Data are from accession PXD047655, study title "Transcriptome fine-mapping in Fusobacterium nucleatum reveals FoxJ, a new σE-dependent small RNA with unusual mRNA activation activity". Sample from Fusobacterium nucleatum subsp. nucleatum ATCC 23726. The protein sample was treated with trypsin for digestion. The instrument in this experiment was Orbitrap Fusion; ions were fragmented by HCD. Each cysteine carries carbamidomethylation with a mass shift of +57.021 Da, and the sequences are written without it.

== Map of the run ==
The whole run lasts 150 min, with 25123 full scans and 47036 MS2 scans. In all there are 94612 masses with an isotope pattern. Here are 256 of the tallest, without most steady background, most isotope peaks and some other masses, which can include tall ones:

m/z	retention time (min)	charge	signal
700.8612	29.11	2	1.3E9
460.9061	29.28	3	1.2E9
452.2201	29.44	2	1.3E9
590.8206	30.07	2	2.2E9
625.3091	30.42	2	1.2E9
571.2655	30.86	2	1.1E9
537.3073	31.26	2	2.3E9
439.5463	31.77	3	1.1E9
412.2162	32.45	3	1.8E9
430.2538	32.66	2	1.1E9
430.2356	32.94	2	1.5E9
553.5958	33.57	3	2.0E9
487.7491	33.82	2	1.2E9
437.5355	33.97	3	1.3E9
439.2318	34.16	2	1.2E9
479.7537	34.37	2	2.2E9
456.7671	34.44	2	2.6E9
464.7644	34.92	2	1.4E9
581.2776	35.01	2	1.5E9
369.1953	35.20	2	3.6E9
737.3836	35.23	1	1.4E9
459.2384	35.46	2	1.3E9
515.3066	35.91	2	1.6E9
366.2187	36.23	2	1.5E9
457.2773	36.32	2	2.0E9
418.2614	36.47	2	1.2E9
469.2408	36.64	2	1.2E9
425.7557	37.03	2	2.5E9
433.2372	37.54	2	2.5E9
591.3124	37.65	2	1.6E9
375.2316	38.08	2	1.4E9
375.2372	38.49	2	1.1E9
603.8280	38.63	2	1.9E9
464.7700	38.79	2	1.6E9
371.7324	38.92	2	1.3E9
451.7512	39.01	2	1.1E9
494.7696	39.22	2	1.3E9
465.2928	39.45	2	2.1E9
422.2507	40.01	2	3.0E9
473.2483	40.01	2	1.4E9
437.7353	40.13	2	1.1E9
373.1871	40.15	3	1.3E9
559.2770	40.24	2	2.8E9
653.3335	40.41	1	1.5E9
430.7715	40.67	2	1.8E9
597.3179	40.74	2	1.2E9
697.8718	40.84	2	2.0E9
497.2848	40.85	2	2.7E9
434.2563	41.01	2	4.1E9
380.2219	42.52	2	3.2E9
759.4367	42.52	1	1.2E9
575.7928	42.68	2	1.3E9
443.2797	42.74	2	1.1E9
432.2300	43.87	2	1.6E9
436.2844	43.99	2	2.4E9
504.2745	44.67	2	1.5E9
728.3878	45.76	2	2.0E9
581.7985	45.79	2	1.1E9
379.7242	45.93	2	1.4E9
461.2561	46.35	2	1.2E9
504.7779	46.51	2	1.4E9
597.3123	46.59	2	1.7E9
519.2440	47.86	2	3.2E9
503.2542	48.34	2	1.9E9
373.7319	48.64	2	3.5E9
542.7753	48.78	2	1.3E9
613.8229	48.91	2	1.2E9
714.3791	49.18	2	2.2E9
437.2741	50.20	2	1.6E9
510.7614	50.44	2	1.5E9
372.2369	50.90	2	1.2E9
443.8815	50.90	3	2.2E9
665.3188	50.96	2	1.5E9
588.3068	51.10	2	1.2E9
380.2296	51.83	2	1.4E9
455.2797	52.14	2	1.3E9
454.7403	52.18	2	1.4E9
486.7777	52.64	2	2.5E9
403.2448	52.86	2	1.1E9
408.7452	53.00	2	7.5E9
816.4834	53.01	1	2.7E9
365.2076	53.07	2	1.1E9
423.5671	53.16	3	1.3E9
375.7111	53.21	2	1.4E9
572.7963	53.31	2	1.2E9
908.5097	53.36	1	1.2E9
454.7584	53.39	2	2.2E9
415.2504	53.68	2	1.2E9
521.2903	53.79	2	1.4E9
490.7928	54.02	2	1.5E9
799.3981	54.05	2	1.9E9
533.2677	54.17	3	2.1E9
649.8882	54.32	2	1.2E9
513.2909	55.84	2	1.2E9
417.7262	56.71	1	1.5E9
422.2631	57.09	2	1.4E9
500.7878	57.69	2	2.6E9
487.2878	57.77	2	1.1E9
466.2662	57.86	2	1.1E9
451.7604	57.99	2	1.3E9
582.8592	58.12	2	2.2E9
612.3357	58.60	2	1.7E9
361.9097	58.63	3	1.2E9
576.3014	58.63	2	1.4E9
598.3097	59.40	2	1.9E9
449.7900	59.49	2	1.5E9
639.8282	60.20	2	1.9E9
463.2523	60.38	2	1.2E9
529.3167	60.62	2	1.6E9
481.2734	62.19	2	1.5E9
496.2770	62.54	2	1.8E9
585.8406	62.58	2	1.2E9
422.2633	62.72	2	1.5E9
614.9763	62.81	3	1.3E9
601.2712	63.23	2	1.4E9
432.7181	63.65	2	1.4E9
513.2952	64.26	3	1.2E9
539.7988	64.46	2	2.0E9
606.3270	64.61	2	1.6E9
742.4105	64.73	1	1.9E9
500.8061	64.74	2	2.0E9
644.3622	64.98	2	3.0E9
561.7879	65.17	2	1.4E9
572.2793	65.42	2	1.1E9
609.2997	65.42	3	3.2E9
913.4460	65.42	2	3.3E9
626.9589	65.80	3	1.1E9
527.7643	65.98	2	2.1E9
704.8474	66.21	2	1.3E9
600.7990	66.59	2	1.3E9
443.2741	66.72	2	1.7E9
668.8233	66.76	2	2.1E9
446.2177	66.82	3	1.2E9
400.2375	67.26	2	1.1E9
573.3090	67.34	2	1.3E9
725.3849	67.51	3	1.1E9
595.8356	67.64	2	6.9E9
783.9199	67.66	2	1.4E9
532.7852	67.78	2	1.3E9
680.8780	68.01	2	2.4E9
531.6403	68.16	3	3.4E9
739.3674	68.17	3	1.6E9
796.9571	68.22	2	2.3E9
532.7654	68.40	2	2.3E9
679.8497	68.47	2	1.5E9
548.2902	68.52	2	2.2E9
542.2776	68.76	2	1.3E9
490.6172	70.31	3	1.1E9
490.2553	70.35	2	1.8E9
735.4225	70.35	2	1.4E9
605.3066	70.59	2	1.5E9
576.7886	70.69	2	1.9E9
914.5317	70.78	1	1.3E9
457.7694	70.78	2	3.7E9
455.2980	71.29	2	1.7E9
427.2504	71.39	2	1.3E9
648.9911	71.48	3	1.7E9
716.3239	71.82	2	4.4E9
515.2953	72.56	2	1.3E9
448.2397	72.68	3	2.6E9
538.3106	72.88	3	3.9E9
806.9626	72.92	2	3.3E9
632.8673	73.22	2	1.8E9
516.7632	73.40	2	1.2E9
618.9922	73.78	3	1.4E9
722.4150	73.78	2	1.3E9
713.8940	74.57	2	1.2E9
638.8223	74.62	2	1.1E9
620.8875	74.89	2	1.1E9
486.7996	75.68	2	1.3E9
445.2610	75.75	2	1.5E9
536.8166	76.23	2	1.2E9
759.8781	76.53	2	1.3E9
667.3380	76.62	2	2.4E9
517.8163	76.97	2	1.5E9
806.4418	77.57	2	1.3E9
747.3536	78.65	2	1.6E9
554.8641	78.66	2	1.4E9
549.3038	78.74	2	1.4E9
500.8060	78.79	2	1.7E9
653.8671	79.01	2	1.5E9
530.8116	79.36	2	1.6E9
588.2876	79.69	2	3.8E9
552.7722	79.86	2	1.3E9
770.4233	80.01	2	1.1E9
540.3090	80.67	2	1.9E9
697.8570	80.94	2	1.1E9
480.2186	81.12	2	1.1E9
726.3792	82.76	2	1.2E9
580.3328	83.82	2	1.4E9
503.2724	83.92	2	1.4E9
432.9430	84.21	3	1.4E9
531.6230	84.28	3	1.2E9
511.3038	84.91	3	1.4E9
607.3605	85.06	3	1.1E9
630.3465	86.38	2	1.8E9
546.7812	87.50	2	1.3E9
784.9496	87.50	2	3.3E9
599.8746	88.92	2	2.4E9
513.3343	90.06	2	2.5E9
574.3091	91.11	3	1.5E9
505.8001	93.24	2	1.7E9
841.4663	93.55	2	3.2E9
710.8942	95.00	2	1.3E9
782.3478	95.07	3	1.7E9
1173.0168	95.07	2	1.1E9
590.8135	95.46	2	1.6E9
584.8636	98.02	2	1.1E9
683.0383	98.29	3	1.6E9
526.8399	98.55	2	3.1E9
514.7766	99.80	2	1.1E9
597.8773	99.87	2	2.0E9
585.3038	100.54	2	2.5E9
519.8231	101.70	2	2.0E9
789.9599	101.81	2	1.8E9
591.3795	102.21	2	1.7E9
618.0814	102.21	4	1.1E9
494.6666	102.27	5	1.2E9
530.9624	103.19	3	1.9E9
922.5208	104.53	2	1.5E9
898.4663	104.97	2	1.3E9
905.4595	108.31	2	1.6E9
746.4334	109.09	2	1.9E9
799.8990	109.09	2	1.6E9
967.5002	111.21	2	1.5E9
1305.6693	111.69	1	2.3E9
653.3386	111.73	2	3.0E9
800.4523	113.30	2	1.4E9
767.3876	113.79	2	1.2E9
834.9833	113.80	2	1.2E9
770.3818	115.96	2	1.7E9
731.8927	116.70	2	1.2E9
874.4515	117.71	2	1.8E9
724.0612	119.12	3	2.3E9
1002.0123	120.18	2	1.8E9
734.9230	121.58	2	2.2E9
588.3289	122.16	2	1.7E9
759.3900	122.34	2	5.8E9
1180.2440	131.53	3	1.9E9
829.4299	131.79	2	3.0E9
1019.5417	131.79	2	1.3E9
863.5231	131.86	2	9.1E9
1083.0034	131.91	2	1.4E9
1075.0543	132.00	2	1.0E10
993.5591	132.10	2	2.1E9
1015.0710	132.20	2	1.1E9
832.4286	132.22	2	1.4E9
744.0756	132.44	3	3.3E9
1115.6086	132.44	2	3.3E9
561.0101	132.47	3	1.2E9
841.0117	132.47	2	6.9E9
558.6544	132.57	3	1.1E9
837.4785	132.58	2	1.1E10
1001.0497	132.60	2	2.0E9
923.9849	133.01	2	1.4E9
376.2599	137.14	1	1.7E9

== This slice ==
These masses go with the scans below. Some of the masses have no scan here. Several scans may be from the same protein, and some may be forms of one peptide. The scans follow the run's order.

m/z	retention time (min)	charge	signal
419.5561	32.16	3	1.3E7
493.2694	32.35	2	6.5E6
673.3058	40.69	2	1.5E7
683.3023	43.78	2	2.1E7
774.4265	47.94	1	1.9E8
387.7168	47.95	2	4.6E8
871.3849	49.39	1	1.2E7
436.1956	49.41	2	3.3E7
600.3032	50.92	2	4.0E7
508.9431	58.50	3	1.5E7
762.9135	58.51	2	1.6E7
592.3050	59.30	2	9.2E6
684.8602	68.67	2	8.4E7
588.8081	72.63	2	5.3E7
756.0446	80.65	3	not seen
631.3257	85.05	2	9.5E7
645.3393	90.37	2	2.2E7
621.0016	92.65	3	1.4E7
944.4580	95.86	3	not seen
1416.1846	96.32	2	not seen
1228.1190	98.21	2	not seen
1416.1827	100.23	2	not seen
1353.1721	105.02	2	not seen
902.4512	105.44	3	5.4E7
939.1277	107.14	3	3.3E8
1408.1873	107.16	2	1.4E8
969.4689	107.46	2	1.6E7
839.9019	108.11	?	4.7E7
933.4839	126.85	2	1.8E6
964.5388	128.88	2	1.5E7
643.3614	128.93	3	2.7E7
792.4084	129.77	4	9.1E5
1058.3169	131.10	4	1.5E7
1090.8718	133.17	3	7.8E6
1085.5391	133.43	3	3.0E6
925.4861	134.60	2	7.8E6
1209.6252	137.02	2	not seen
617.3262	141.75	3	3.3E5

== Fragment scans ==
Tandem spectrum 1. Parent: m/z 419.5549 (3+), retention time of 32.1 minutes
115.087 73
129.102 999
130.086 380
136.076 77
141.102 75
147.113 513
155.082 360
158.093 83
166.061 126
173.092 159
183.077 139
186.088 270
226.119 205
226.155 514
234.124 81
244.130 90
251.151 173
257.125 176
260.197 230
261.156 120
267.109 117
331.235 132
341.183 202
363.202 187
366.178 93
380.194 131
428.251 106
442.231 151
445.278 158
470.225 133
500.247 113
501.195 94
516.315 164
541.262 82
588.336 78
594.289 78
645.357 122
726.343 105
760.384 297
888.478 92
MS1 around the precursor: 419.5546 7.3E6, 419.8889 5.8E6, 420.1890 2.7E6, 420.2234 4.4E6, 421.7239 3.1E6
Candidates:
1. EAAPKDEANAIK	99%
From: Large ribosomal subunit protein bL12 (rplL, Q8RHI5)
Labelled peaks: 129.102 -> y1-H2O, 147.113 -> y1, 130.086 -> y1-NH3, 760.384 -> y7, 260.197 -> y2, 341.183 -> PKD internal, 257.125 -> ANA internal, 516.315 -> y5, 173.092 -> a2, 445.278 -> y4, 183.077 -> b2-H2O, 470.225 -> PKDE internal, 331.235 -> y3, 645.357 -> y6, 428.251 -> y4-NH3, 888.478 -> y8, 244.130 -> a3, 541.262 -> PKDEA internal, 594.289 -> b6-H2O

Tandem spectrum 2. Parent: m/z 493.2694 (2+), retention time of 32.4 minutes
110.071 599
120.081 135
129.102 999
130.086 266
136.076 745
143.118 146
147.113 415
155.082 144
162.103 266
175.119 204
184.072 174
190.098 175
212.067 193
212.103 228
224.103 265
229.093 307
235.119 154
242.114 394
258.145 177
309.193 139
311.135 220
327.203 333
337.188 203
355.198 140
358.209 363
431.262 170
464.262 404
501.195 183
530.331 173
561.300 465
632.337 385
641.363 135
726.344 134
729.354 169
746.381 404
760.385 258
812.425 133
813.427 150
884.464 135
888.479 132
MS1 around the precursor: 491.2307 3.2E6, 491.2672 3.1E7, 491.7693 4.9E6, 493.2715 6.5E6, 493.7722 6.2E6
Compared with scan 1, this peptide measures about 271.12 Da lighter. The peaks in common include that scan's y1, y7 and y8.
Candidates:
1. PKDEANAIK	85%
2. another sequence or form	15%
From: Large ribosomal subunit protein bL12 (rplL, Q8RHI5)
Labelled peaks: 129.102 -> y1-H2O, 147.113 -> y1, 130.086 -> y1-NH3, 760.385 -> y7, 726.344 -> b7, 888.479 -> y8

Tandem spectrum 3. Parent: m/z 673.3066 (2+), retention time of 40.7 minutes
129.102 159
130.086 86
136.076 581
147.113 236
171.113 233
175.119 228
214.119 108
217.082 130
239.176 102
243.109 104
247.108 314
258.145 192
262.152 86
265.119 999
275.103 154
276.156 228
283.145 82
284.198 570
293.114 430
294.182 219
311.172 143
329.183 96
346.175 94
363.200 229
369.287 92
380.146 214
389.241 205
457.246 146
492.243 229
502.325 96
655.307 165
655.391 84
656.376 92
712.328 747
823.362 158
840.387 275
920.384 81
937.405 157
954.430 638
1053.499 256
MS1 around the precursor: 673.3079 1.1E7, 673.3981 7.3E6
Candidates:
1. EYVNQGYETSR	99%
From: a variant or close relative of V-type ATP synthase beta chain (atpB, Q8RI79)
Labelled peaks: 265.119 -> a2, 712.328 -> y6, 954.430 -> y8, 136.076 -> Imm-Y, 293.114 -> b2, 840.387 -> y7, 1053.499 -> y9, 363.200 -> y3, 492.243 -> y4, 175.119 -> y1, 655.307 -> y5, 823.362 -> y7-NH3, 937.405 -> y8-NH3, 275.103 -> b2-H2O, 214.119 -> VN internal, 243.109 -> NQ internal, 346.175 -> y3-NH3, 262.152 -> y2

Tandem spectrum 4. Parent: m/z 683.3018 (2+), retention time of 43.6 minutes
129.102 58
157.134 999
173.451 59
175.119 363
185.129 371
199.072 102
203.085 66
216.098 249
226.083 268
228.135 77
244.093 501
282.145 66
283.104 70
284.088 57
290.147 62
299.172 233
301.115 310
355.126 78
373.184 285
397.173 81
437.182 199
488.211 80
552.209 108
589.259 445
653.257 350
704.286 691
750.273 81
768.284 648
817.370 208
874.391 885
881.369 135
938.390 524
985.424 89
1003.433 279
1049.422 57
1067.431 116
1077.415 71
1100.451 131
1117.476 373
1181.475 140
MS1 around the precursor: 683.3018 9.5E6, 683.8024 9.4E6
Candidates:
1. AINEGIDTDM[+15.9949]DR	99%
From: Enoyl-CoA hydratase/isomerase family protein (crt, D5RAC1)
Labelled peaks: 157.134 -> a2, 874.391 -> y8-CH4SO, 704.286 -> y6-CH4SO, 768.284 -> y6, 938.390 -> y8, 244.093 -> NE internal, 589.259 -> y5-CH4SO, 1117.476 -> y10-CH4SO, 185.129 -> b2, 175.119 -> y1, 653.257 -> y5, 301.115 -> NEG internal, 373.184 -> y3-CH4SO, 1003.433 -> y9-CH4SO, 226.083 -> NE-H2O internal, 216.098 -> NE-CO internal, 299.172 -> b3, 817.370 -> y7-CH4SO, 437.182 -> y3, 1181.475 -> y10, 881.369 -> y7, 1067.431 -> y9, 552.209 -> y4, 750.273 -> y6-H2O, 488.211 -> y4-CH4SO, 228.135 -> IN internal, 283.104 -> NEG-H2O internal, 282.145 -> b3-NH3, 290.147 -> y2, 1049.422 -> y9-H2O

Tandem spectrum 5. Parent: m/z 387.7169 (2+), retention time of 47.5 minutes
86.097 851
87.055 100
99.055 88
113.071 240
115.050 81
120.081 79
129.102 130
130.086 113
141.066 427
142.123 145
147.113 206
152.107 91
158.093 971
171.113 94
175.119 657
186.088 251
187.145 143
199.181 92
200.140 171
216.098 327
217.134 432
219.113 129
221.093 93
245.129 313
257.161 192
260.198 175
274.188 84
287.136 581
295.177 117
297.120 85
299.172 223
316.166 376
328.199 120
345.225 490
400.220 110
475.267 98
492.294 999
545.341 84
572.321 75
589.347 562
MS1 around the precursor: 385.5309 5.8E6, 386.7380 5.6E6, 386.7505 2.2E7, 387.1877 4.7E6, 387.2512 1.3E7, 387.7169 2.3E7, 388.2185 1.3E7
Candidates:
1. NAPFAVR	99%
From: Enoyl-CoA hydratase/isomerase family protein (crt, D5RAC1)
Labelled peaks: 492.294 -> y4, 158.093 -> a2, 175.119 -> y1, 589.347 -> y5, 345.225 -> y3, 217.134 -> PF-CO internal, 316.166 -> APF internal, 245.129 -> PF internal, 186.088 -> b2, 257.161 -> y2-NH3, 219.113 -> FA internal, 328.199 -> y3-NH3, 295.177 -> y5 2+, 87.055 -> a1, 475.267 -> y4-NH3, 171.113 -> AV internal, 274.188 -> y2, 120.081 -> Imm-F, 572.321 -> y5-NH3

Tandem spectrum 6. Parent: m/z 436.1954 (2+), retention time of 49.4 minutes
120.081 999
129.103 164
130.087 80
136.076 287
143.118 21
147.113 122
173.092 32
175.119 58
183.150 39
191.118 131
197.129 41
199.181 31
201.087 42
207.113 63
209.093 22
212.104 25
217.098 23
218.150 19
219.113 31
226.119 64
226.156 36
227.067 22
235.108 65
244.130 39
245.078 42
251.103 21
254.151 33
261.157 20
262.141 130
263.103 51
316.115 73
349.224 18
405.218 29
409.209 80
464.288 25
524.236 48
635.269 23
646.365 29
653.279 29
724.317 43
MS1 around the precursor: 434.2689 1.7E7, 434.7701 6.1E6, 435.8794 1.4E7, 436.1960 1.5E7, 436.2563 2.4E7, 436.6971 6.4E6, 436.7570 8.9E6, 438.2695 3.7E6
Candidates:
1. FAEDFDK	99%
From: V-type ATP synthase beta chain (atpB, Q8RI79) (or a close relative)
Labelled peaks: 120.081 -> Imm-F, 129.103 -> y1-H2O, 191.118 -> a2, 262.141 -> y2, 147.113 -> y1, 130.087 -> y1-NH3, 409.209 -> y3, 316.115 -> AED internal, 235.108 -> DF-CO internal, 263.103 -> DF internal, 524.236 -> y4, 724.317 -> y6, 245.078 -> ED internal, 201.087 -> AE internal, 244.130 -> y2-H2O, 173.092 -> AE-CO internal, 219.113 -> b2, 653.279 -> y5, 635.269 -> y5-H2O, 227.067 -> ED-H2O internal

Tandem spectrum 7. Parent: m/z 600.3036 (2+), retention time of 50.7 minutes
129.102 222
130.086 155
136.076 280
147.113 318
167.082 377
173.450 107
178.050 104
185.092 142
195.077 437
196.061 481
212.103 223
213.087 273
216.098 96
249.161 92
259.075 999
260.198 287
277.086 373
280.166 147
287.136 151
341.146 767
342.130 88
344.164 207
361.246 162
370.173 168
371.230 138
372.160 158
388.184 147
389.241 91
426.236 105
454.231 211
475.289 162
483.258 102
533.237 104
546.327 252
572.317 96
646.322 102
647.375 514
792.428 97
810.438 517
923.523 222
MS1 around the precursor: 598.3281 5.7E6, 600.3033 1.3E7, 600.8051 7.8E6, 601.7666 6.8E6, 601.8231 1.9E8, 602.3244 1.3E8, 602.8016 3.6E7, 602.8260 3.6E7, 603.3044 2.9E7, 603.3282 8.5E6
Candidates:
1. EM[+15.9949]IYTANTIK	99%
From: Enoyl-CoA hydratase/isomerase family protein (crt, D5RAC1)
Labelled peaks: 259.075 -> b2-H2O, 810.438 -> y7, 647.375 -> y6, 277.086 -> b2, 147.113 -> y1, 260.198 -> y2, 136.076 -> Imm-Y, 213.087 -> b2-CH4SO, 546.327 -> y5, 923.523 -> y8, 129.102 -> y1-H2O, 361.246 -> y3, 475.289 -> y4, 372.160 -> b3-H2O, 130.086 -> y1-NH3, 287.136 -> TAN internal, 388.184 -> TANT internal, 792.428 -> y7-H2O, 216.098 -> NT internal

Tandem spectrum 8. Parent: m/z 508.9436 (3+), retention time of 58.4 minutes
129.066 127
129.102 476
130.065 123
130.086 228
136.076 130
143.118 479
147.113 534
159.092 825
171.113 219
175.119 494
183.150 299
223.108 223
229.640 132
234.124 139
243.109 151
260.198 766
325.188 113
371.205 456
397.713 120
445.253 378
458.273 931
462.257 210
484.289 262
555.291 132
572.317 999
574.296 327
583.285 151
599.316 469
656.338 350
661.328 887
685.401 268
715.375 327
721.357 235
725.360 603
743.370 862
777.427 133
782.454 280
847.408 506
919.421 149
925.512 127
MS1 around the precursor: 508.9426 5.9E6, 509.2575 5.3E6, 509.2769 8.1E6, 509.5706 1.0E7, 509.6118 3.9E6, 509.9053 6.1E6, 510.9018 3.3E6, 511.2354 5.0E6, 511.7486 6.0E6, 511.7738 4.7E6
Candidates:
1. RVDIN[+0.9840]GSPINPVSR	99%
From: V-type ATP synthase beta chain (atpB, Q8RI79)
Labelled peaks: 572.317 -> y5, 458.273 -> y4, 743.370 -> b7, 725.360 -> b7-H2O, 175.119 -> y1, 599.316 -> b5, 371.205 -> b3, 656.338 -> b6, 574.296 -> b11-NH3 2+, 715.375 -> a7, 782.454 -> y7, 685.401 -> y6, 484.289 -> b4, 555.291 -> y5-NH3, 229.640 -> y4 2+, 325.188 -> PIN internal

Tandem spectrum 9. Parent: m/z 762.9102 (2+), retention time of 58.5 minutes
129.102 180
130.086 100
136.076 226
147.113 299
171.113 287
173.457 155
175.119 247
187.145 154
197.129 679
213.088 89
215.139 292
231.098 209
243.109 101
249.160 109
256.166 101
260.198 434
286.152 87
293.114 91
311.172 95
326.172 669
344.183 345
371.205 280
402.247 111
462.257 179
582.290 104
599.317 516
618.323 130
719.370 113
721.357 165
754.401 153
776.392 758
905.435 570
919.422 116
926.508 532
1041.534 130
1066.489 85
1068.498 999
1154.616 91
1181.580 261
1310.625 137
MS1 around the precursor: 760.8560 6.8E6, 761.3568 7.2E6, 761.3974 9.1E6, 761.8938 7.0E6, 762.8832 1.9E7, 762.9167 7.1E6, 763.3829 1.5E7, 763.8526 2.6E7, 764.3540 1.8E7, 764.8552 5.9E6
The same neutral mass as scan 8, in a different charge state and at about the same time. Shared peaks include scan 8's b3, b5 and y1.
Candidates:
1. RVDIN[+0.9840]GSPINPVSR	80%
2. another sequence or form	20%
From: V-type ATP synthase beta chain (atpB, Q8RI79), if the peptide is right
Labelled peaks: 926.508 -> y9, 599.317 -> b5, 371.205 -> b3, 175.119 -> y1, 754.401 -> parent-NH3 2+, 1041.534 -> y10, 582.290 -> b5-NH3, 1154.616 -> y11

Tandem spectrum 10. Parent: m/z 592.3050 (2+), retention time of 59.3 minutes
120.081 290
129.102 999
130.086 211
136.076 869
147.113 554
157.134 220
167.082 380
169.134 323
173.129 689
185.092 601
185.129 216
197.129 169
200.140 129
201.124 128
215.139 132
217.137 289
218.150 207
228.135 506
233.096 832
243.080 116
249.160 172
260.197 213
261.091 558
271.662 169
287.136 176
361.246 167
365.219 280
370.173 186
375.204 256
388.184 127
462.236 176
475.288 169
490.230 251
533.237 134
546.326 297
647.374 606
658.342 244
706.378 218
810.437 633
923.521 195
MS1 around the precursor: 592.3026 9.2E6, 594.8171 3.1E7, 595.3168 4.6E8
Compared with scan 7, the neutral mass is about 16.00 Da lighter. The peaks in common include scan 7's y1, y2, y3, y4, y5, y6, y7 and y8. Shifted by that mass: scan 7's b2 to 261.091.
Candidates:
1. EMIYTANTIK	99%
From: Enoyl-CoA hydratase/isomerase family protein (crt, D5RAC1)
Labelled peaks: 129.102 -> y1-H2O, 136.076 -> Imm-Y, 233.096 -> a2, 810.437 -> y7, 647.374 -> y6, 261.091 -> b2, 147.113 -> y1, 546.326 -> y5, 260.197 -> y2, 130.086 -> y1-NH3, 923.521 -> y8, 287.136 -> TAN internal, 475.288 -> y4, 197.129 -> TI-H2O internal, 361.246 -> y3, 215.139 -> TI internal, 388.184 -> TANT internal, 243.080 -> b2-H2O

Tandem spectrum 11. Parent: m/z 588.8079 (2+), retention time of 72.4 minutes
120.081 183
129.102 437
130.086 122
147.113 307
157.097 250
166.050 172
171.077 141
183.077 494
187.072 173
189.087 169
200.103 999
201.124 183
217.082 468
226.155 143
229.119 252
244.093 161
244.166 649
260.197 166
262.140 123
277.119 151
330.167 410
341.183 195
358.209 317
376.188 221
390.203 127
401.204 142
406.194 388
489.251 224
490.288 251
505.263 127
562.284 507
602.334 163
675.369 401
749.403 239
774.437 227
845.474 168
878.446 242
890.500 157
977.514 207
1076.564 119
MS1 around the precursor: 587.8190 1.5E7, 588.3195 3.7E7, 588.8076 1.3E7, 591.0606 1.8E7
Candidates:
1. AQVEFIMNPK	99%
From: YhcH/YjgK/YiaL family protein (HMPREF0397_0898, D5RCG3)
Labelled peaks: 200.103 -> b2, 244.166 -> y2, 183.077 -> b2-NH3, 129.102 -> y1-H2O, 358.209 -> y3, 147.113 -> y1, 229.119 -> VE internal, 878.446 -> y7, 749.403 -> y6, 489.251 -> y4, 376.188 -> VEF internal, 977.514 -> y8, 341.183 -> y3-NH3, 120.081 -> Imm-F, 201.124 -> VE-CO internal, 602.334 -> y5, 277.119 -> EF internal, 226.155 -> y2-H2O, 390.203 -> EFI internal, 130.086 -> y1-NH3
Probably co-isolated: TDLAVLGVGSDK, 2+, precursor 587.82. Ions: 217.082 -> b2, 262.140 -> y2, 330.167 -> b3, 401.204 -> b4, 406.194 -> y4, 505.263 -> y5, 562.284 -> y6, 675.369 -> y7, 774.437 -> y8, 845.474 -> y9

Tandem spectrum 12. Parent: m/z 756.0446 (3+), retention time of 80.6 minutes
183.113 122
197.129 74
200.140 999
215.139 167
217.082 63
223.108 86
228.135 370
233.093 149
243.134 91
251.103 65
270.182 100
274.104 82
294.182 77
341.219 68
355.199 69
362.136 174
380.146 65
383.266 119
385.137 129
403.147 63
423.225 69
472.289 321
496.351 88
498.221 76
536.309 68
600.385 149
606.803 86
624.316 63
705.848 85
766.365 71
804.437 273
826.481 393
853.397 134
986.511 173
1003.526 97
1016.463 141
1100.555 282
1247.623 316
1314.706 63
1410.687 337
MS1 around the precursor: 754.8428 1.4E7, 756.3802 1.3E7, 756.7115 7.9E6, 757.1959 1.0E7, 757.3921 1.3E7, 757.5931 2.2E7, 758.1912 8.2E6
Candidates:
1. NIIEGDTIYFNCPEKPVTR	99%
From: YhcH/YjgK/YiaL family protein (HMPREF0397_0898, D5RCG3)
Labelled peaks: 200.140 -> a2, 826.481 -> y7, 228.135 -> b2, 1410.687 -> y11, 472.289 -> y4, 1247.623 -> y10, 1100.555 -> y9, 986.511 -> y8, 215.139 -> TI internal, 600.385 -> y5, 243.134 -> IE internal, 705.848 -> y11 2+, 274.104 -> GDT internal, 197.129 -> PV internal, 355.199 -> PEK internal, 341.219 -> b3, 217.082 -> DT internal, 403.147 -> EGDT internal, 624.316 -> y10 2+

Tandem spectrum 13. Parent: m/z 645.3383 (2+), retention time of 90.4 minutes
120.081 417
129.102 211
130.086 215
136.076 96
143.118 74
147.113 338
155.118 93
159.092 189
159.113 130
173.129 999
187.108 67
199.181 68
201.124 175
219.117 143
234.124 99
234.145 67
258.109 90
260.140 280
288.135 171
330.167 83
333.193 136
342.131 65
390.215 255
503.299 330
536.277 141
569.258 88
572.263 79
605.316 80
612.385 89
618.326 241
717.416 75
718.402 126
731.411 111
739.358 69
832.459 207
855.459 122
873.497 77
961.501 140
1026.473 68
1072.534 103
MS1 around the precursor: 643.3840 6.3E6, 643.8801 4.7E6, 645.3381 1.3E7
Candidates:
1. SIQETLDLGWK	99%
From: a variant or close relative of V-type ATP synthase beta chain (atpB, Q8RI79)
Labelled peaks: 173.129 -> a2, 147.113 -> y1, 503.299 -> y4, 390.215 -> y3, 618.326 -> y5, 130.086 -> y1-NH3, 129.102 -> y1-H2O, 832.459 -> y7, 159.092 -> Imm-W, 201.124 -> b2, 536.277 -> y9-H2O 2+, 961.501 -> y8, 333.193 -> y2, 731.411 -> y6, 1072.534 -> y9-NH3, 258.109 -> QE internal, 330.167 -> TLD internal

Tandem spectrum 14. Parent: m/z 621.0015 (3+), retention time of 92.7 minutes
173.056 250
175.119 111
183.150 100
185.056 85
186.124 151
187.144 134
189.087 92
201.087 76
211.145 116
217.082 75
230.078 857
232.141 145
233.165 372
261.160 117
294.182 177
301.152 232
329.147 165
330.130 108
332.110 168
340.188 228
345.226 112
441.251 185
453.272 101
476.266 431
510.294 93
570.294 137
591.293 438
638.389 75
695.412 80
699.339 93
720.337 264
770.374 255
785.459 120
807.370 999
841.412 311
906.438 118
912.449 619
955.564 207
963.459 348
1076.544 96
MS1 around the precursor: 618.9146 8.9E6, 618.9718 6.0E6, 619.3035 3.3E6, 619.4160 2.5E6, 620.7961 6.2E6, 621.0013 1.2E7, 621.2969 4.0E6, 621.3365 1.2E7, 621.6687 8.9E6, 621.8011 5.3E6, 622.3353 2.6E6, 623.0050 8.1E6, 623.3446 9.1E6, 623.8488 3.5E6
Candidates:
1. FLGKPLELGVSEDMIGR	99%
From: V-type ATP synthase beta chain (atpB, Q8RI79)
Labelled peaks: 807.370 -> y7, 591.293 -> y5, 476.266 -> y4, 233.165 -> a2, 963.459 -> y9, 720.337 -> y6, 340.188 -> PLE internal, 955.564 -> b9, 332.110 -> SED internal, 186.124 -> GK internal, 232.141 -> y2, 785.459 -> b7, 906.438 -> y8, 261.160 -> b2, 211.145 -> PL internal, 345.226 -> y3, 175.119 -> y1, 453.272 -> PLEL internal, 183.150 -> PL-CO internal, 1076.544 -> y10, 510.294 -> PLELG internal, 189.087 -> SE-CO internal, 217.082 -> SE internal
Probably co-isolated: DGGVAAAEEFFK, 2+, precursor 620.80. Ions: 173.056 -> b2, 230.078 -> b3, 294.182 -> y2, 329.147 -> b4, 441.251 -> y3, 570.294 -> y4, 699.339 -> y5, 770.374 -> y6, 841.412 -> y7, 912.449 -> y8

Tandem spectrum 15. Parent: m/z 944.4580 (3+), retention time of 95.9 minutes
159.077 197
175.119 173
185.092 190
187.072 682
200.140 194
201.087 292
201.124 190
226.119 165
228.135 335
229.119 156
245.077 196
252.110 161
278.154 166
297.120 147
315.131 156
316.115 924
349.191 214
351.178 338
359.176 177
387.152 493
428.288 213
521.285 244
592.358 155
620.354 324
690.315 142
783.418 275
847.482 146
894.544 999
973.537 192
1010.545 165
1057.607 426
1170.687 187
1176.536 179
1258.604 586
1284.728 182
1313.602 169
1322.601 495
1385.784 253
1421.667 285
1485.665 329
Candidates:
1. ADEALNIGLVNHVYPQETLM[+15.9949]EEAMK	90%
From: Enoyl-CoA hydratase/isomerase family protein (crt, D5RAC1)
Labelled peaks: 316.115 -> b3, 187.072 -> b2, 1258.604 -> y11-CH4SO, 1322.601 -> y11, 387.152 -> b4, 351.178 -> VNH internal, 1485.665 -> y12, 1421.667 -> y12-CH4SO, 349.191 -> y3, 159.077 -> a2, 278.154 -> y2, 690.315 -> y6-CH4SO

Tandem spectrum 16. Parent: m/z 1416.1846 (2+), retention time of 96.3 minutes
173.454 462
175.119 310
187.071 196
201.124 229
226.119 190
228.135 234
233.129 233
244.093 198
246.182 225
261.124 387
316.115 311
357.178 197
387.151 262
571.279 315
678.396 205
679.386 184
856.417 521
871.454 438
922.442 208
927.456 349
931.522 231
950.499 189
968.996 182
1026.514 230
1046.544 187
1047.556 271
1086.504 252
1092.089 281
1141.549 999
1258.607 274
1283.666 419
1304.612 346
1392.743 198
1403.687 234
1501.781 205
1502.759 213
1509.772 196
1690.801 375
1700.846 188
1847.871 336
Candidates:
1. ADEALNIGLVNHVYPQETLM[+15.9949]EEAMK	40%
2. ADEALNIGLVNHVYPQETLMEEAM[+15.9949]K	15%
3. another sequence or form	45%
Positional isomers that this scan does not fully resolve.
From: Enoyl-CoA hydratase/isomerase family protein (crt, D5RAC1), if the peptide is right
Labelled peaks (first sequence): 261.124 -> y2-NH3, 316.115 -> b3, 1258.607 -> y11-CH4SO, 387.151 -> b4, 1509.772 -> b14, 187.071 -> b2

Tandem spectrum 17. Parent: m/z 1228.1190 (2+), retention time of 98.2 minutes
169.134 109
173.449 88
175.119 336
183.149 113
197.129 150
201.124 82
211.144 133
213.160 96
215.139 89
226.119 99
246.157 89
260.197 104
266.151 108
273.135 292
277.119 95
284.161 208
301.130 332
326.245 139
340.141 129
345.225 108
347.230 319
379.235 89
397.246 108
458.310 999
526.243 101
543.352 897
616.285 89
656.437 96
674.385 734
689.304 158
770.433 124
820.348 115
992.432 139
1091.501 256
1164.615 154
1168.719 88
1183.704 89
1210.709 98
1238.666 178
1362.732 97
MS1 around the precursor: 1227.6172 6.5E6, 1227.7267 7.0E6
Candidates: none found
A peptide near this m/z would explain some peaks: HYGPAYMTAVGTMSSAATLPVSLK, 2+, precursor 1227.12. Ions: 260.197 -> y2, 301.130 -> b2, 347.230 -> y3, 526.243 -> b5, 543.352 -> y5, 656.437 -> y6, 689.304 -> b6, 820.348 -> b7, 992.432 -> b9, 1091.501 -> b10, 1362.732 -> y14

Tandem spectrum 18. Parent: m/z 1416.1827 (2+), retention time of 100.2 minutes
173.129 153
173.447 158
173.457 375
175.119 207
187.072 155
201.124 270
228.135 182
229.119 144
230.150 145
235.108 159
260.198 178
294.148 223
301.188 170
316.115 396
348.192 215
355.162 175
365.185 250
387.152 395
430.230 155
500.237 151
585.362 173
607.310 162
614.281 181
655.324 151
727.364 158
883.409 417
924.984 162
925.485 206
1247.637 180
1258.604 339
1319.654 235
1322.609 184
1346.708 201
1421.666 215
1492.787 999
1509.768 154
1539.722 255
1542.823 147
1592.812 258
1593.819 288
Same neutral mass as scan 15, at another charge, but 4 min later. A modification may sit on another residue here, which would move the fragments between the two sites. The peaks in common include that scan's b2, b3, b4 and y11.
Candidates:
1. ADEALNIGLVNHVYPQETLMEEAM[+15.9949]K	90%
From: Enoyl-CoA hydratase/isomerase family protein (crt, D5RAC1)
Labelled peaks: 316.115 -> b3, 387.152 -> b4, 1258.604 -> y11-CH4SO, 365.185 -> y3, 294.148 -> y2, 1421.666 -> y12-CH4SO, 1346.708 -> b13, 1322.609 -> y11, 614.281 -> b6, 1247.637 -> b12, 355.162 -> PQE internal, 301.188 -> y3-CH4SO, 727.364 -> b7, 430.230 -> y4-CH4SO, 187.072 -> b2, 1509.768 -> b14, 500.237 -> b5, 230.150 -> y2-CH4SO

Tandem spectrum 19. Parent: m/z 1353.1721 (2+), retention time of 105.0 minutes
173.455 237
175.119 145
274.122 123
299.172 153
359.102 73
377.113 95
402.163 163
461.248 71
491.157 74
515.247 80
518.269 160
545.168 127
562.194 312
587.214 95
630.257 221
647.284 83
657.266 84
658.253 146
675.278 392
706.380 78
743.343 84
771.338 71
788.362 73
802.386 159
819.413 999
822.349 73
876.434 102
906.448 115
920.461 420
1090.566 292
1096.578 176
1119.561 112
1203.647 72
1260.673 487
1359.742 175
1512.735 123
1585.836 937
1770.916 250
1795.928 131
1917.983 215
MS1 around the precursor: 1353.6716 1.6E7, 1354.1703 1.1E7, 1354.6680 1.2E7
Candidates:
1. ICSENAIFGQPEVGLGITPGFGGTQR	99%
From: Enoyl-CoA hydratase/isomerase family protein (crt, D5RAC1)
Labelled peaks: 819.413 -> y8, 1585.836 -> y16, 1260.673 -> y13, 920.461 -> y9, 675.278 -> b6, 1090.566 -> y11, 1770.916 -> y18, 1917.983 -> y19, 1359.742 -> y14, 402.163 -> SENA internal, 518.269 -> y5, 802.386 -> y8-NH3, 299.172 -> NAI internal, 658.253 -> b6-NH3, 175.119 -> y1, 274.122 -> b2, 587.214 -> b5-NH3, 377.113 -> CSE internal, 657.266 -> b6-H2O, 647.284 -> a6, 491.157 -> CSEN internal, 788.362 -> b7, 359.102 -> CSE-H2O internal, 1203.647 -> y12, 461.248 -> y4, 771.338 -> b7-NH3

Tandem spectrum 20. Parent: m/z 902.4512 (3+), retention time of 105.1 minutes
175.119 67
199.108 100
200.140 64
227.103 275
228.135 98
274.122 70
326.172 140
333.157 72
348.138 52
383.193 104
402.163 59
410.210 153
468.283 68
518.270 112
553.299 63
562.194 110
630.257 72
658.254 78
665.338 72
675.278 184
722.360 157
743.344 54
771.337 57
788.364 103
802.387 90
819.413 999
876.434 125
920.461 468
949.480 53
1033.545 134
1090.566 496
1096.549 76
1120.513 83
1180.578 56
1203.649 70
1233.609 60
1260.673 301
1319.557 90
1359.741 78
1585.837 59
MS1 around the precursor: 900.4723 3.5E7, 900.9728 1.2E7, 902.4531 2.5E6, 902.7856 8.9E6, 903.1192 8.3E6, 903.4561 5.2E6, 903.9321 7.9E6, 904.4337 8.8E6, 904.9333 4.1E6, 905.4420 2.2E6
The same neutral mass as scan 19, at another charge and at about the same time. Shared peaks include that scan's y5, y8, y9, y11, y12, y13, y14 and y16.
Candidates:
1. ICSENAIFGQPEVGLGITPGFGGTQR	99%
From: Enoyl-CoA hydratase/isomerase family protein (crt, D5RAC1)
Labelled peaks: 819.413 -> y8, 1090.566 -> y11, 920.461 -> y9, 1260.673 -> y13, 227.103 -> PE internal, 675.278 -> b6, 722.360 -> y7, 410.210 -> y8 2+, 326.172 -> PEV internal, 1033.545 -> y10, 518.270 -> y5, 383.193 -> PEVG internal, 788.364 -> b7, 199.108 -> TP internal, 228.135 -> GLG internal, 802.387 -> y8-NH3, 1120.513 -> b10, 1359.741 -> y14, 658.254 -> b6-NH3, 333.157 -> a3, 665.338 -> y6, 1203.649 -> y12, 274.122 -> b2, 175.119 -> y1, 553.299 -> PEVGLG internal, 1585.837 -> y16, 402.163 -> SENA internal, 771.337 -> b7-NH3

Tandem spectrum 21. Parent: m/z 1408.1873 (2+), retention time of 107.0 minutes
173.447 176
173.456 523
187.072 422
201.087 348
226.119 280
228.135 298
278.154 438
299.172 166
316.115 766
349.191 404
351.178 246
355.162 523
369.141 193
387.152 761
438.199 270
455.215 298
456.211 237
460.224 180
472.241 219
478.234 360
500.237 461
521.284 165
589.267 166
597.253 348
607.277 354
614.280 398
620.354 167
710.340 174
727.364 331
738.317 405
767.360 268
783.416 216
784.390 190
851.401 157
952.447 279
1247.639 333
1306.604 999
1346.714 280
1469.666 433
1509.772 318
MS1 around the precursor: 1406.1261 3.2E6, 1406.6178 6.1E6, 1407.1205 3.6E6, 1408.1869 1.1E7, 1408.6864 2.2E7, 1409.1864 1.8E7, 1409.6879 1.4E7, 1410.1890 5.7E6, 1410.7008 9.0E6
Relative to scan 18, the neutral mass is about 15.99 Da lighter. Recurring here: scan 18's b3, b4, b5, b6, b7, b12, b13 and b14. Moved by the same mass: scan 18's y2 to 278.154, y3 to 349.191, y11 to 1306.604.
Candidates:
1. ADEALNIGLVNHVYPQETLMEEAMK	99%
From: Enoyl-CoA hydratase/isomerase family protein (crt, D5RAC1)
Labelled peaks: 1306.604 -> y11, 316.115 -> b3, 387.152 -> b4, 355.162 -> PQE internal, 500.237 -> b5, 278.154 -> y2, 1469.666 -> y12, 187.072 -> b2, 738.317 -> y6, 349.191 -> y3, 614.280 -> b6, 478.234 -> y4, 607.277 -> y5, 201.087 -> EA internal, 597.253 -> b6-NH3, 1247.639 -> b12, 727.364 -> b7, 1509.772 -> b14, 228.135 -> LN internal, 1346.714 -> b13, 226.119 -> PQ internal, 952.447 -> y8, 767.360 -> b8-NH3, 351.178 -> VNH internal, 456.211 -> PQET internal, 472.241 -> a5, 369.141 -> b4-H2O, 784.390 -> b8, 460.224 -> y4-H2O, 710.340 -> b7-NH3, 589.267 -> y5-H2O, 299.172 -> ALN internal, 851.401 -> y7

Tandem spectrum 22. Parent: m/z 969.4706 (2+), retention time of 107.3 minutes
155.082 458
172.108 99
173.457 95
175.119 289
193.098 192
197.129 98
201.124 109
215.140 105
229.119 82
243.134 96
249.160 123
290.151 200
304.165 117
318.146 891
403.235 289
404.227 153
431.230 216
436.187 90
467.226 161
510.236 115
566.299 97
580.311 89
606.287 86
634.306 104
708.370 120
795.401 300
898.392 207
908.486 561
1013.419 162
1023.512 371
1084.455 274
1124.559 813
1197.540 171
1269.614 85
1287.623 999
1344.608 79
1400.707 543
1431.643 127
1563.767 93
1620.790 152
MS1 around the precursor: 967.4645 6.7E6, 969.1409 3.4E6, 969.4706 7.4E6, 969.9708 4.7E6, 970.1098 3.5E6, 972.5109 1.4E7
Candidates:
1. GYPGYLYTDLSQIYER	98%
From: V-type ATP synthase beta chain (atpB, Q8RI79)
Labelled peaks: 1287.623 -> y10, 318.146 -> b3, 1124.559 -> y9, 908.486 -> y7, 1400.707 -> y11, 155.082 -> PG internal, 1023.512 -> y8, 795.401 -> y6, 175.119 -> y1, 431.230 -> PGYL internal, 290.151 -> a3, 193.098 -> a2, 467.226 -> y3, 1620.790 -> y13, 708.370 -> y5, 304.165 -> y2, 201.124 -> LS internal, 1563.767 -> y12, 580.311 -> y4, 1269.614 -> y10-H2O, 229.119 -> DL internal

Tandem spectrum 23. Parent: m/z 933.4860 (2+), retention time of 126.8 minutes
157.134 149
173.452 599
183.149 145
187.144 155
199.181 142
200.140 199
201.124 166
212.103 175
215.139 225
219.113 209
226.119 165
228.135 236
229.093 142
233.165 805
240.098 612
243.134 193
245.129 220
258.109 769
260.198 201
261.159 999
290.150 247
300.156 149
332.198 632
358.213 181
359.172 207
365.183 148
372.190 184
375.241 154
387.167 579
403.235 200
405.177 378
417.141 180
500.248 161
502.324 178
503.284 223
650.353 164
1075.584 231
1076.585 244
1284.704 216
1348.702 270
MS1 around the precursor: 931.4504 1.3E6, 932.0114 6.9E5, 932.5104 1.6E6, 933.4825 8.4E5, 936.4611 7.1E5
Candidates:
1. EQFIADLEAM[+15.9949]TVLELK	90%
From: Large ribosomal subunit protein bL12 (rplL, Q8RHI5)
Labelled peaks: 258.109 -> b2, 240.098 -> b2-H2O, 387.167 -> b3-H2O, 405.177 -> b3, 1348.702 -> y12, 1284.704 -> y12-CH4SO, 260.198 -> y2, 502.324 -> y4, 500.248 -> b4-H2O, 300.156 -> IAD internal
Probably co-isolated: LFAAIENNLNLFLENK, 2+, precursor 932.01. Ions: 261.159 -> b2, 332.198 -> b3, 403.235 -> b4, 503.284 -> y4, 650.353 -> y5

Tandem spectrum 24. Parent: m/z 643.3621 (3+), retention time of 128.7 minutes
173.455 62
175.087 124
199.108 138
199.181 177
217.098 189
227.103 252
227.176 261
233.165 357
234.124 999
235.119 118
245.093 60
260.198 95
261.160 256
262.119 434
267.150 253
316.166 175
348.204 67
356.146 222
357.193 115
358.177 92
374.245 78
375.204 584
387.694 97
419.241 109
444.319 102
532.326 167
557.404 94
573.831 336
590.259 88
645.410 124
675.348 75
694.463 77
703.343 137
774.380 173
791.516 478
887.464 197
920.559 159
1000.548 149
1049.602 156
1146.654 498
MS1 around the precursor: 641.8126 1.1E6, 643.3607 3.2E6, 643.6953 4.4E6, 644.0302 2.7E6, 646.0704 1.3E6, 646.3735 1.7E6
Candidates:
1. NFLLFFPEEPHLALLK	99%
From: YhcH/YjgK/YiaL family protein (HMPREF0397_0898, D5RCG3)
Labelled peaks: 234.124 -> a2, 375.204 -> b3, 1146.654 -> y10, 791.516 -> y7, 262.119 -> b2, 233.165 -> FL-CO internal, 573.831 -> y10 2+, 227.176 -> LL internal, 261.160 -> FL internal, 227.103 -> PE internal, 356.146 -> PEE internal, 199.181 -> LL-CO internal, 532.326 -> PHLAL internal, 920.559 -> y8, 1049.602 -> y9, 199.108 -> PE-CO internal, 703.343 -> PEEPHL internal, 645.410 -> PHLALL internal, 235.119 -> PH internal, 357.193 -> b3-H2O, 419.241 -> PHLA internal, 444.319 -> y4, 260.198 -> y2, 557.404 -> y5, 358.177 -> b3-NH3, 590.259 -> PEEPH internal, 374.245 -> FLL internal, 694.463 -> y6, 348.204 -> PHL internal, 245.093 -> b2-NH3

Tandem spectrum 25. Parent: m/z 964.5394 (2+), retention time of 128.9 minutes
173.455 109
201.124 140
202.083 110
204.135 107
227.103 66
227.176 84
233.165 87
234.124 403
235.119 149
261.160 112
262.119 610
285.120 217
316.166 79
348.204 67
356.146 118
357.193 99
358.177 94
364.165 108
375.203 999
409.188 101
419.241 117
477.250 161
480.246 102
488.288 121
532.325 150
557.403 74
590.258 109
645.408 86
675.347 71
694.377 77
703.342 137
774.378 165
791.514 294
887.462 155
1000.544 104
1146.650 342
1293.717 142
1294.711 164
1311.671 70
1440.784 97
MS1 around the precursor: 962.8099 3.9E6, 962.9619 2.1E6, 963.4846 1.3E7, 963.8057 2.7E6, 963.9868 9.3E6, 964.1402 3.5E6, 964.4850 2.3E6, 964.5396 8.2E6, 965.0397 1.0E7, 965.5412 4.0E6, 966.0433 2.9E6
The same neutral mass as scan 24, at another charge and at about the same time. The peaks in common include scan 24's b2, b3, y5, y7 and y10.
Candidates:
1. NFLLFFPEEPHLALLK	90%
From: YhcH/YjgK/YiaL family protein (HMPREF0397_0898, D5RCG3)
Labelled peaks: 375.203 -> b3, 262.119 -> b2, 234.124 -> a2, 1146.650 -> y10, 791.514 -> y7, 1294.711 -> y11 isotope, 477.250 -> EPHL internal, 532.325 -> PHLAL internal, 235.119 -> PH internal, 1293.717 -> y11, 703.342 -> PEEPHL internal, 488.288 -> b4, 356.146 -> PEE internal, 419.241 -> PHLA internal, 261.160 -> FL internal, 590.258 -> PEEPH internal, 357.193 -> b3-H2O, 1440.784 -> y12, 358.177 -> b3-NH3, 233.165 -> FL-CO internal, 645.408 -> PHLALL internal, 227.176 -> LL internal, 557.403 -> y5, 348.204 -> PHL internal, 227.103 -> PE internal

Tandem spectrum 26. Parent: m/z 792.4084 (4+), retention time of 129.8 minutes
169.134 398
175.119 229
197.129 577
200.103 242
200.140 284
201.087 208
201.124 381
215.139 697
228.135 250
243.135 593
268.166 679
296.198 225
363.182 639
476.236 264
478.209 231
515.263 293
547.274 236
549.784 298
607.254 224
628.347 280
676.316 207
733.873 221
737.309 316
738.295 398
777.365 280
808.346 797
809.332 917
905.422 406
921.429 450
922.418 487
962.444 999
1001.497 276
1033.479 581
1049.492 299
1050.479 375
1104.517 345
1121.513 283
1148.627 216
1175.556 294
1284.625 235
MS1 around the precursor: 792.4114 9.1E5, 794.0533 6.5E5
Candidates:
1. ELVSALEEHFGVTAAAPVAVAAAGGATEAAEEK	90%
From: Large ribosomal subunit protein bL12 (rplL, Q8RHI5)
Labelled peaks: 962.444 -> y10, 215.139 -> a2, 268.166 -> APV internal, 243.135 -> b2, 1033.479 -> y11, 905.422 -> y9, 1104.517 -> y12, 1175.556 -> y13, 777.365 -> y7, 476.236 -> y4, 200.103 -> AAG internal, 547.274 -> y5, 676.316 -> y6

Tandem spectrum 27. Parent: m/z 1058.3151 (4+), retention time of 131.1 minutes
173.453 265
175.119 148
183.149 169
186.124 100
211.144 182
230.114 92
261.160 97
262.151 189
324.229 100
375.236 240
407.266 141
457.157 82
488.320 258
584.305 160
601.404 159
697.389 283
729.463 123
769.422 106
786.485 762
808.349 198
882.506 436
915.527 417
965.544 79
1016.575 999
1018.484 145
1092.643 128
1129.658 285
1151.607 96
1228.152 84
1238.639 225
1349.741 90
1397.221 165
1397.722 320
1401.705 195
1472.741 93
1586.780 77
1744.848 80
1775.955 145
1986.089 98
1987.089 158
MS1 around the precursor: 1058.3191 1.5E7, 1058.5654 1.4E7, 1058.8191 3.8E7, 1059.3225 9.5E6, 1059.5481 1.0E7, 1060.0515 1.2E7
Candidates:
1. GKPGSITQIPILTMPEDDITHPIPDLTGYITEGQIILSR	90%
From: V-type ATP synthase beta chain (atpB, Q8RI79)
Labelled peaks: 1016.575 -> y9, 786.485 -> y7, 882.506 -> b9, 915.527 -> y8, 1397.722 -> y25 2+ isotope, 1129.658 -> y10, 488.320 -> y4, 375.236 -> y3, 262.151 -> y2, 211.144 -> IP internal, 183.149 -> IP-CO internal, 1397.221 -> y25 2+, 584.305 -> PGSITQ internal, 601.404 -> y5, 1987.089 -> y18 isotope, 175.119 -> y1, 1775.955 -> y16, 1092.643 -> b11, 729.463 -> y6, 769.422 -> b8, 186.124 -> b2, 324.229 -> IPI internal, 1986.089 -> y18, 230.114 -> TQ internal, 1349.741 -> y12, 1228.152 -> b23 2+, 457.157 -> PEDD internal

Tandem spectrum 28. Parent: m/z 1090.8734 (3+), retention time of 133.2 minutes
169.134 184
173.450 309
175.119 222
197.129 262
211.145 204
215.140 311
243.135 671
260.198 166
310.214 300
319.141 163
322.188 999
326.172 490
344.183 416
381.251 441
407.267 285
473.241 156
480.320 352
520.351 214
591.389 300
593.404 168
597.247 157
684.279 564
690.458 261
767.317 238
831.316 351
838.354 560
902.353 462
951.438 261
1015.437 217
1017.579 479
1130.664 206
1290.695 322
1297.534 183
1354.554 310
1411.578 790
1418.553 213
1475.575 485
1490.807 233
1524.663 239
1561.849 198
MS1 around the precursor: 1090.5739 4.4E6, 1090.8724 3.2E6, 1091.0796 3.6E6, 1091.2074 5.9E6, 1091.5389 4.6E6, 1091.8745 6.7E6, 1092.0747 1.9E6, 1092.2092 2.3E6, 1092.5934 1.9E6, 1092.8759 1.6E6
Candidates:
1. IETFPLPVIAVINGFALGGGCELAM[+15.9949]SCDFR	90%
From: Enoyl-CoA hydratase/isomerase family protein (crt, D5RAC1)
Labelled peaks: 322.188 -> y2, 1411.578 -> y13-CH4SO, 243.135 -> b2, 684.279 -> y5, 838.354 -> y7-CH4SO, 326.172 -> b3-H2O, 1475.575 -> y13, 902.353 -> y7, 381.251 -> PVIA internal, 344.183 -> b3, 480.320 -> PVIAV internal, 831.316 -> y6, 215.140 -> a2, 1354.554 -> y12-CH4SO, 310.214 -> LPV internal, 591.389 -> PLPVIA internal, 407.267 -> PLPV internal, 197.129 -> PV internal, 951.438 -> y8-CH4SO, 1524.663 -> y14-CH4SO, 767.317 -> y6-CH4SO, 175.119 -> y1, 1015.437 -> y8, 520.351 -> PLPVI internal, 1418.553 -> y12, 211.145 -> PL internal, 169.134 -> PV-CO internal, 1297.534 -> y11-CH4SO, 593.404 -> PVIAVI internal, 319.141 -> NGF internal, 597.247 -> y4, 473.241 -> b4-H2O

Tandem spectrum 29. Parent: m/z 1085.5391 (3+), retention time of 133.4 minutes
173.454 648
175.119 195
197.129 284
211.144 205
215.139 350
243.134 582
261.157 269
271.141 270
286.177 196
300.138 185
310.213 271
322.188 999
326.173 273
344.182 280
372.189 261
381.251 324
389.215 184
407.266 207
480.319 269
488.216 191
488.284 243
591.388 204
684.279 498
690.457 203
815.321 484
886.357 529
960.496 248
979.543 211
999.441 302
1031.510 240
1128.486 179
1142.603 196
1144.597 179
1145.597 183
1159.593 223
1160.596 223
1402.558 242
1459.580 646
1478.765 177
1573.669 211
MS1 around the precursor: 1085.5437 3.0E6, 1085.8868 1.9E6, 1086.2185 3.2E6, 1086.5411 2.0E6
Compared with scan 28, the neutral mass is about 16.00 Da lighter. Recurring here: scan 28's b2, b3, y1, y2 and y5. Shifted by that mass: that scan's y6 to 815.321, y7 to 886.357, y8 to 999.441, y12 to 1402.558, y13 to 1459.580.
Candidates:
1. IETFPLPVIAVINGFALGGGCELAMSCDFR	90%
From: Enoyl-CoA hydratase/isomerase family protein (crt, D5RAC1)
Labelled peaks: 322.188 -> y2, 1459.580 -> y13, 243.134 -> b2, 886.357 -> y7, 684.279 -> y5, 815.321 -> y6, 215.139 -> a2, 381.251 -> PVIA internal, 999.441 -> y8, 197.129 -> PV internal, 344.182 -> b3, 326.173 -> b3-H2O, 310.213 -> LPV internal, 480.319 -> PVIAV internal, 1402.558 -> y12, 407.266 -> PLPV internal, 211.144 -> PL internal, 591.388 -> PLPVIA internal, 175.119 -> y1, 1128.486 -> y9

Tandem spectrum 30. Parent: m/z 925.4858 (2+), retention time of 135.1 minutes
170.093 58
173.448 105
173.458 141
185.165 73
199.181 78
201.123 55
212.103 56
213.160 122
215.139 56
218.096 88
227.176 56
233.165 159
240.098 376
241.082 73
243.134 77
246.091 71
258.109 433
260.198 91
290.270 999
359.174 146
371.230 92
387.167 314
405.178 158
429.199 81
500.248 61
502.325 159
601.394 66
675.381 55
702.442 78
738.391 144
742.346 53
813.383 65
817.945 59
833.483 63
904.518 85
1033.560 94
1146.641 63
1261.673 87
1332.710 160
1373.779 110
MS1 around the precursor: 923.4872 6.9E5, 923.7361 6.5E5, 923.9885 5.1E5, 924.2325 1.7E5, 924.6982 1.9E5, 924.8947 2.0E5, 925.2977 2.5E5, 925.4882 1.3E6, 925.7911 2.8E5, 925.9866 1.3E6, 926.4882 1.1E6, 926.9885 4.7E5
Compared with scan 23, this peptide measures about 16.00 Da lighter. The peaks in common include scan 23's b2, b3, y2 and y4. Moved by the same mass: scan 23's y12 to 1332.710.
Candidates:
1. EQFIADLEAMTVLELK	99%
From: Large ribosomal subunit protein bL12 (rplL, Q8RHI5)
Labelled peaks: 258.109 -> b2, 240.098 -> b2-H2O, 387.167 -> b3-H2O, 1332.710 -> y12, 502.325 -> y4, 405.178 -> b3, 213.160 -> VL internal, 1033.560 -> y9, 371.230 -> y3-H2O, 260.198 -> y2, 1261.673 -> y11, 904.518 -> y8, 429.199 -> ADLE internal, 702.442 -> y6, 243.134 -> LE internal, 185.165 -> VL-CO internal, 241.082 -> b2-NH3, 601.394 -> y5, 833.483 -> y7, 1146.641 -> y10, 500.248 -> b4-H2O, 215.139 -> LE-CO internal, 201.123 -> TV internal

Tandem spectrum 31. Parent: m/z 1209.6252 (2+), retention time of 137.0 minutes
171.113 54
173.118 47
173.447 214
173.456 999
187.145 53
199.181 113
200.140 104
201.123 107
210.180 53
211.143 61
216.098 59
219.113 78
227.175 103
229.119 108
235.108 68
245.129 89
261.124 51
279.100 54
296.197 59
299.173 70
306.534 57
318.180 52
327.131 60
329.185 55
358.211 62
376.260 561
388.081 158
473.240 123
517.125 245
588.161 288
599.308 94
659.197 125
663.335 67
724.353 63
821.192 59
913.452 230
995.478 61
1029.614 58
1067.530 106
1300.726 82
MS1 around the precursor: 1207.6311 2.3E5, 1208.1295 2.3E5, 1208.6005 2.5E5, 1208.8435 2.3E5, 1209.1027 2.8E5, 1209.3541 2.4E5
Candidates: unassigned

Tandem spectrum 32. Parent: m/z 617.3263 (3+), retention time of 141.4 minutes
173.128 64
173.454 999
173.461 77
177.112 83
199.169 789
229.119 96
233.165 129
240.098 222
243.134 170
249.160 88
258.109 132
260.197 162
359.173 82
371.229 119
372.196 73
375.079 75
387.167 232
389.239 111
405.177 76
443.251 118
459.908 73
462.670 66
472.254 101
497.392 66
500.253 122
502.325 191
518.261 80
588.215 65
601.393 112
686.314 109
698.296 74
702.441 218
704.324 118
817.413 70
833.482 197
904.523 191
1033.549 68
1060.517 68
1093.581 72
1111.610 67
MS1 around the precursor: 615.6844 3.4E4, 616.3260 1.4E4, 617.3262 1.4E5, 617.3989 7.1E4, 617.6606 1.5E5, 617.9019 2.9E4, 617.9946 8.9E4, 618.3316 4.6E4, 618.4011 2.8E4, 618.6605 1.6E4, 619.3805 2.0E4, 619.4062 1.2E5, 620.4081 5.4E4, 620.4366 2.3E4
Same neutral mass as scan 30, in a different charge state, but 6 min later. The peaks in common include scan 30's b2, b3, y2, y4, y5, y6, y7 and y8.
Candidates:
1. EQFIADLEAMTVLELK	99%
From: Large ribosomal subunit protein bL12 (rplL, Q8RHI5)
Labelled peaks: 387.167 -> b3-H2O, 240.098 -> b2-H2O, 702.441 -> y6, 833.482 -> y7, 904.523 -> y8, 502.325 -> y4, 243.134 -> LE internal, 260.197 -> y2, 258.109 -> b2, 500.253 -> b4-H2O, 371.229 -> y3-H2O, 443.251 -> TVLE internal, 704.324 -> b6, 601.393 -> y5, 389.239 -> y3, 686.314 -> b6-H2O, 229.119 -> DL internal, 518.261 -> b4, 405.177 -> b3, 817.413 -> b7

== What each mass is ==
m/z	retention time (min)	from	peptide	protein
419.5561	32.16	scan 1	EAAPKDEANAIK	rplL
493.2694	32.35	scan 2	PKDEANAIK	rplL
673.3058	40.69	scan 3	EYVNQGYETSR	a variant or close relative of atpB
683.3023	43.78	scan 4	AINEGIDTDM[+15.9949]DR	crt
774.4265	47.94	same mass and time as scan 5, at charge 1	NAPFAVR	crt
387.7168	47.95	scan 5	NAPFAVR	crt
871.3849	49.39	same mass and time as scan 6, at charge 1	FAEDFDK	atpB (or a close relative)
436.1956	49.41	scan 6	FAEDFDK	atpB (or a close relative)
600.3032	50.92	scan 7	EM[+15.9949]IYTANTIK	crt
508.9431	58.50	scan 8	RVDIN[+0.9840]GSPINPVSR	atpB
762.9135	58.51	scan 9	RVDIN[+0.9840]GSPINPVSR (uncertain)	atpB, if the peptide is right
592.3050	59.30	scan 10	EMIYTANTIK	crt
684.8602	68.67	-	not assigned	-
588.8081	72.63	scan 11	AQVEFIMNPK	YhcH/YjgK/YiaL family protein (D5RCG3)
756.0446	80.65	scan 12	NIIEGDTIYFNCPEKPVTR	YhcH/YjgK/YiaL family protein (D5RCG3)
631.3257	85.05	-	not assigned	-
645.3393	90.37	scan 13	SIQETLDLGWK	a variant or close relative of atpB
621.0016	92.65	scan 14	FLGKPLELGVSEDMIGR	atpB
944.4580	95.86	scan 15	ADEALNIGLVNHVYPQETLM[+15.9949]EEAMK	crt
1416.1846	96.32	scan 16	ADEALNIGLVNHVYPQETLM[+15.9949]EEAMK (only a guess)	crt, if the peptide is right
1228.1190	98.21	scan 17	not assigned	-
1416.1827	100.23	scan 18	ADEALNIGLVNHVYPQETLMEEAM[+15.9949]K	crt
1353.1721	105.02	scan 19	ICSENAIFGQPEVGLGITPGFGGTQR	crt
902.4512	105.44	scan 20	ICSENAIFGQPEVGLGITPGFGGTQR	crt
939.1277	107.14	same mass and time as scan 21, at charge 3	ADEALNIGLVNHVYPQETLMEEAMK	crt
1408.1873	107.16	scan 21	ADEALNIGLVNHVYPQETLMEEAMK	crt
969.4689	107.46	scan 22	GYPGYLYTDLSQIYER	atpB
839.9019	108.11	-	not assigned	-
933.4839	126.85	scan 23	EQFIADLEAM[+15.9949]TVLELK	rplL
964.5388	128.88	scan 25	NFLLFFPEEPHLALLK	YhcH/YjgK/YiaL family protein (D5RCG3)
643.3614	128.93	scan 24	NFLLFFPEEPHLALLK	YhcH/YjgK/YiaL family protein (D5RCG3)
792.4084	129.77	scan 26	ELVSALEEHFGVTAAAPVAVAAAGGATEAAEEK	rplL
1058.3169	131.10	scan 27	GKPGSITQIPILTMPEDDITHPIPDLTGYITEGQIILSR	atpB
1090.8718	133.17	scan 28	IETFPLPVIAVINGFALGGGCELAM[+15.9949]SCDFR	crt
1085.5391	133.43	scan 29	IETFPLPVIAVINGFALGGGCELAMSCDFR	crt
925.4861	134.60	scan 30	EQFIADLEAMTVLELK	rplL
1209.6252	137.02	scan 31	not assigned	-
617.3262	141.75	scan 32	EQFIADLEAMTVLELK	rplL

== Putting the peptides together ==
- Scans 1, 2, 23, 26, 30 and 32: 4 peptides of Large ribosomal subunit protein bL12 (rplL, Q8RHI5). These scans cover residues 6-54 and 98-109 of its 122 residues.
- Scans 3, 6, 8, 13, 14, 22 and 27: 7 peptides of V-type ATP synthase beta chain (atpB, Q8RI79) or of its close relatives. Scan 9 may belong here too.
- Scans 4, 5, 7, 10, 15, 18, 19, 20, 21, 28 and 29: 6 peptides of Enoyl-CoA hydratase/isomerase family protein (crt, D5RAC1). These scans cover residues 90-145, 157-191, 199-205 and 210-221 of its 258 residues. Scan 16 may belong here too.
- Scans 11, 12, 24 and 25: 3 peptides of YhcH/YjgK/YiaL family protein (HMPREF0397_0898, D5RCG3). These scans cover residues 43-61 and 114-139 of its 155 residues.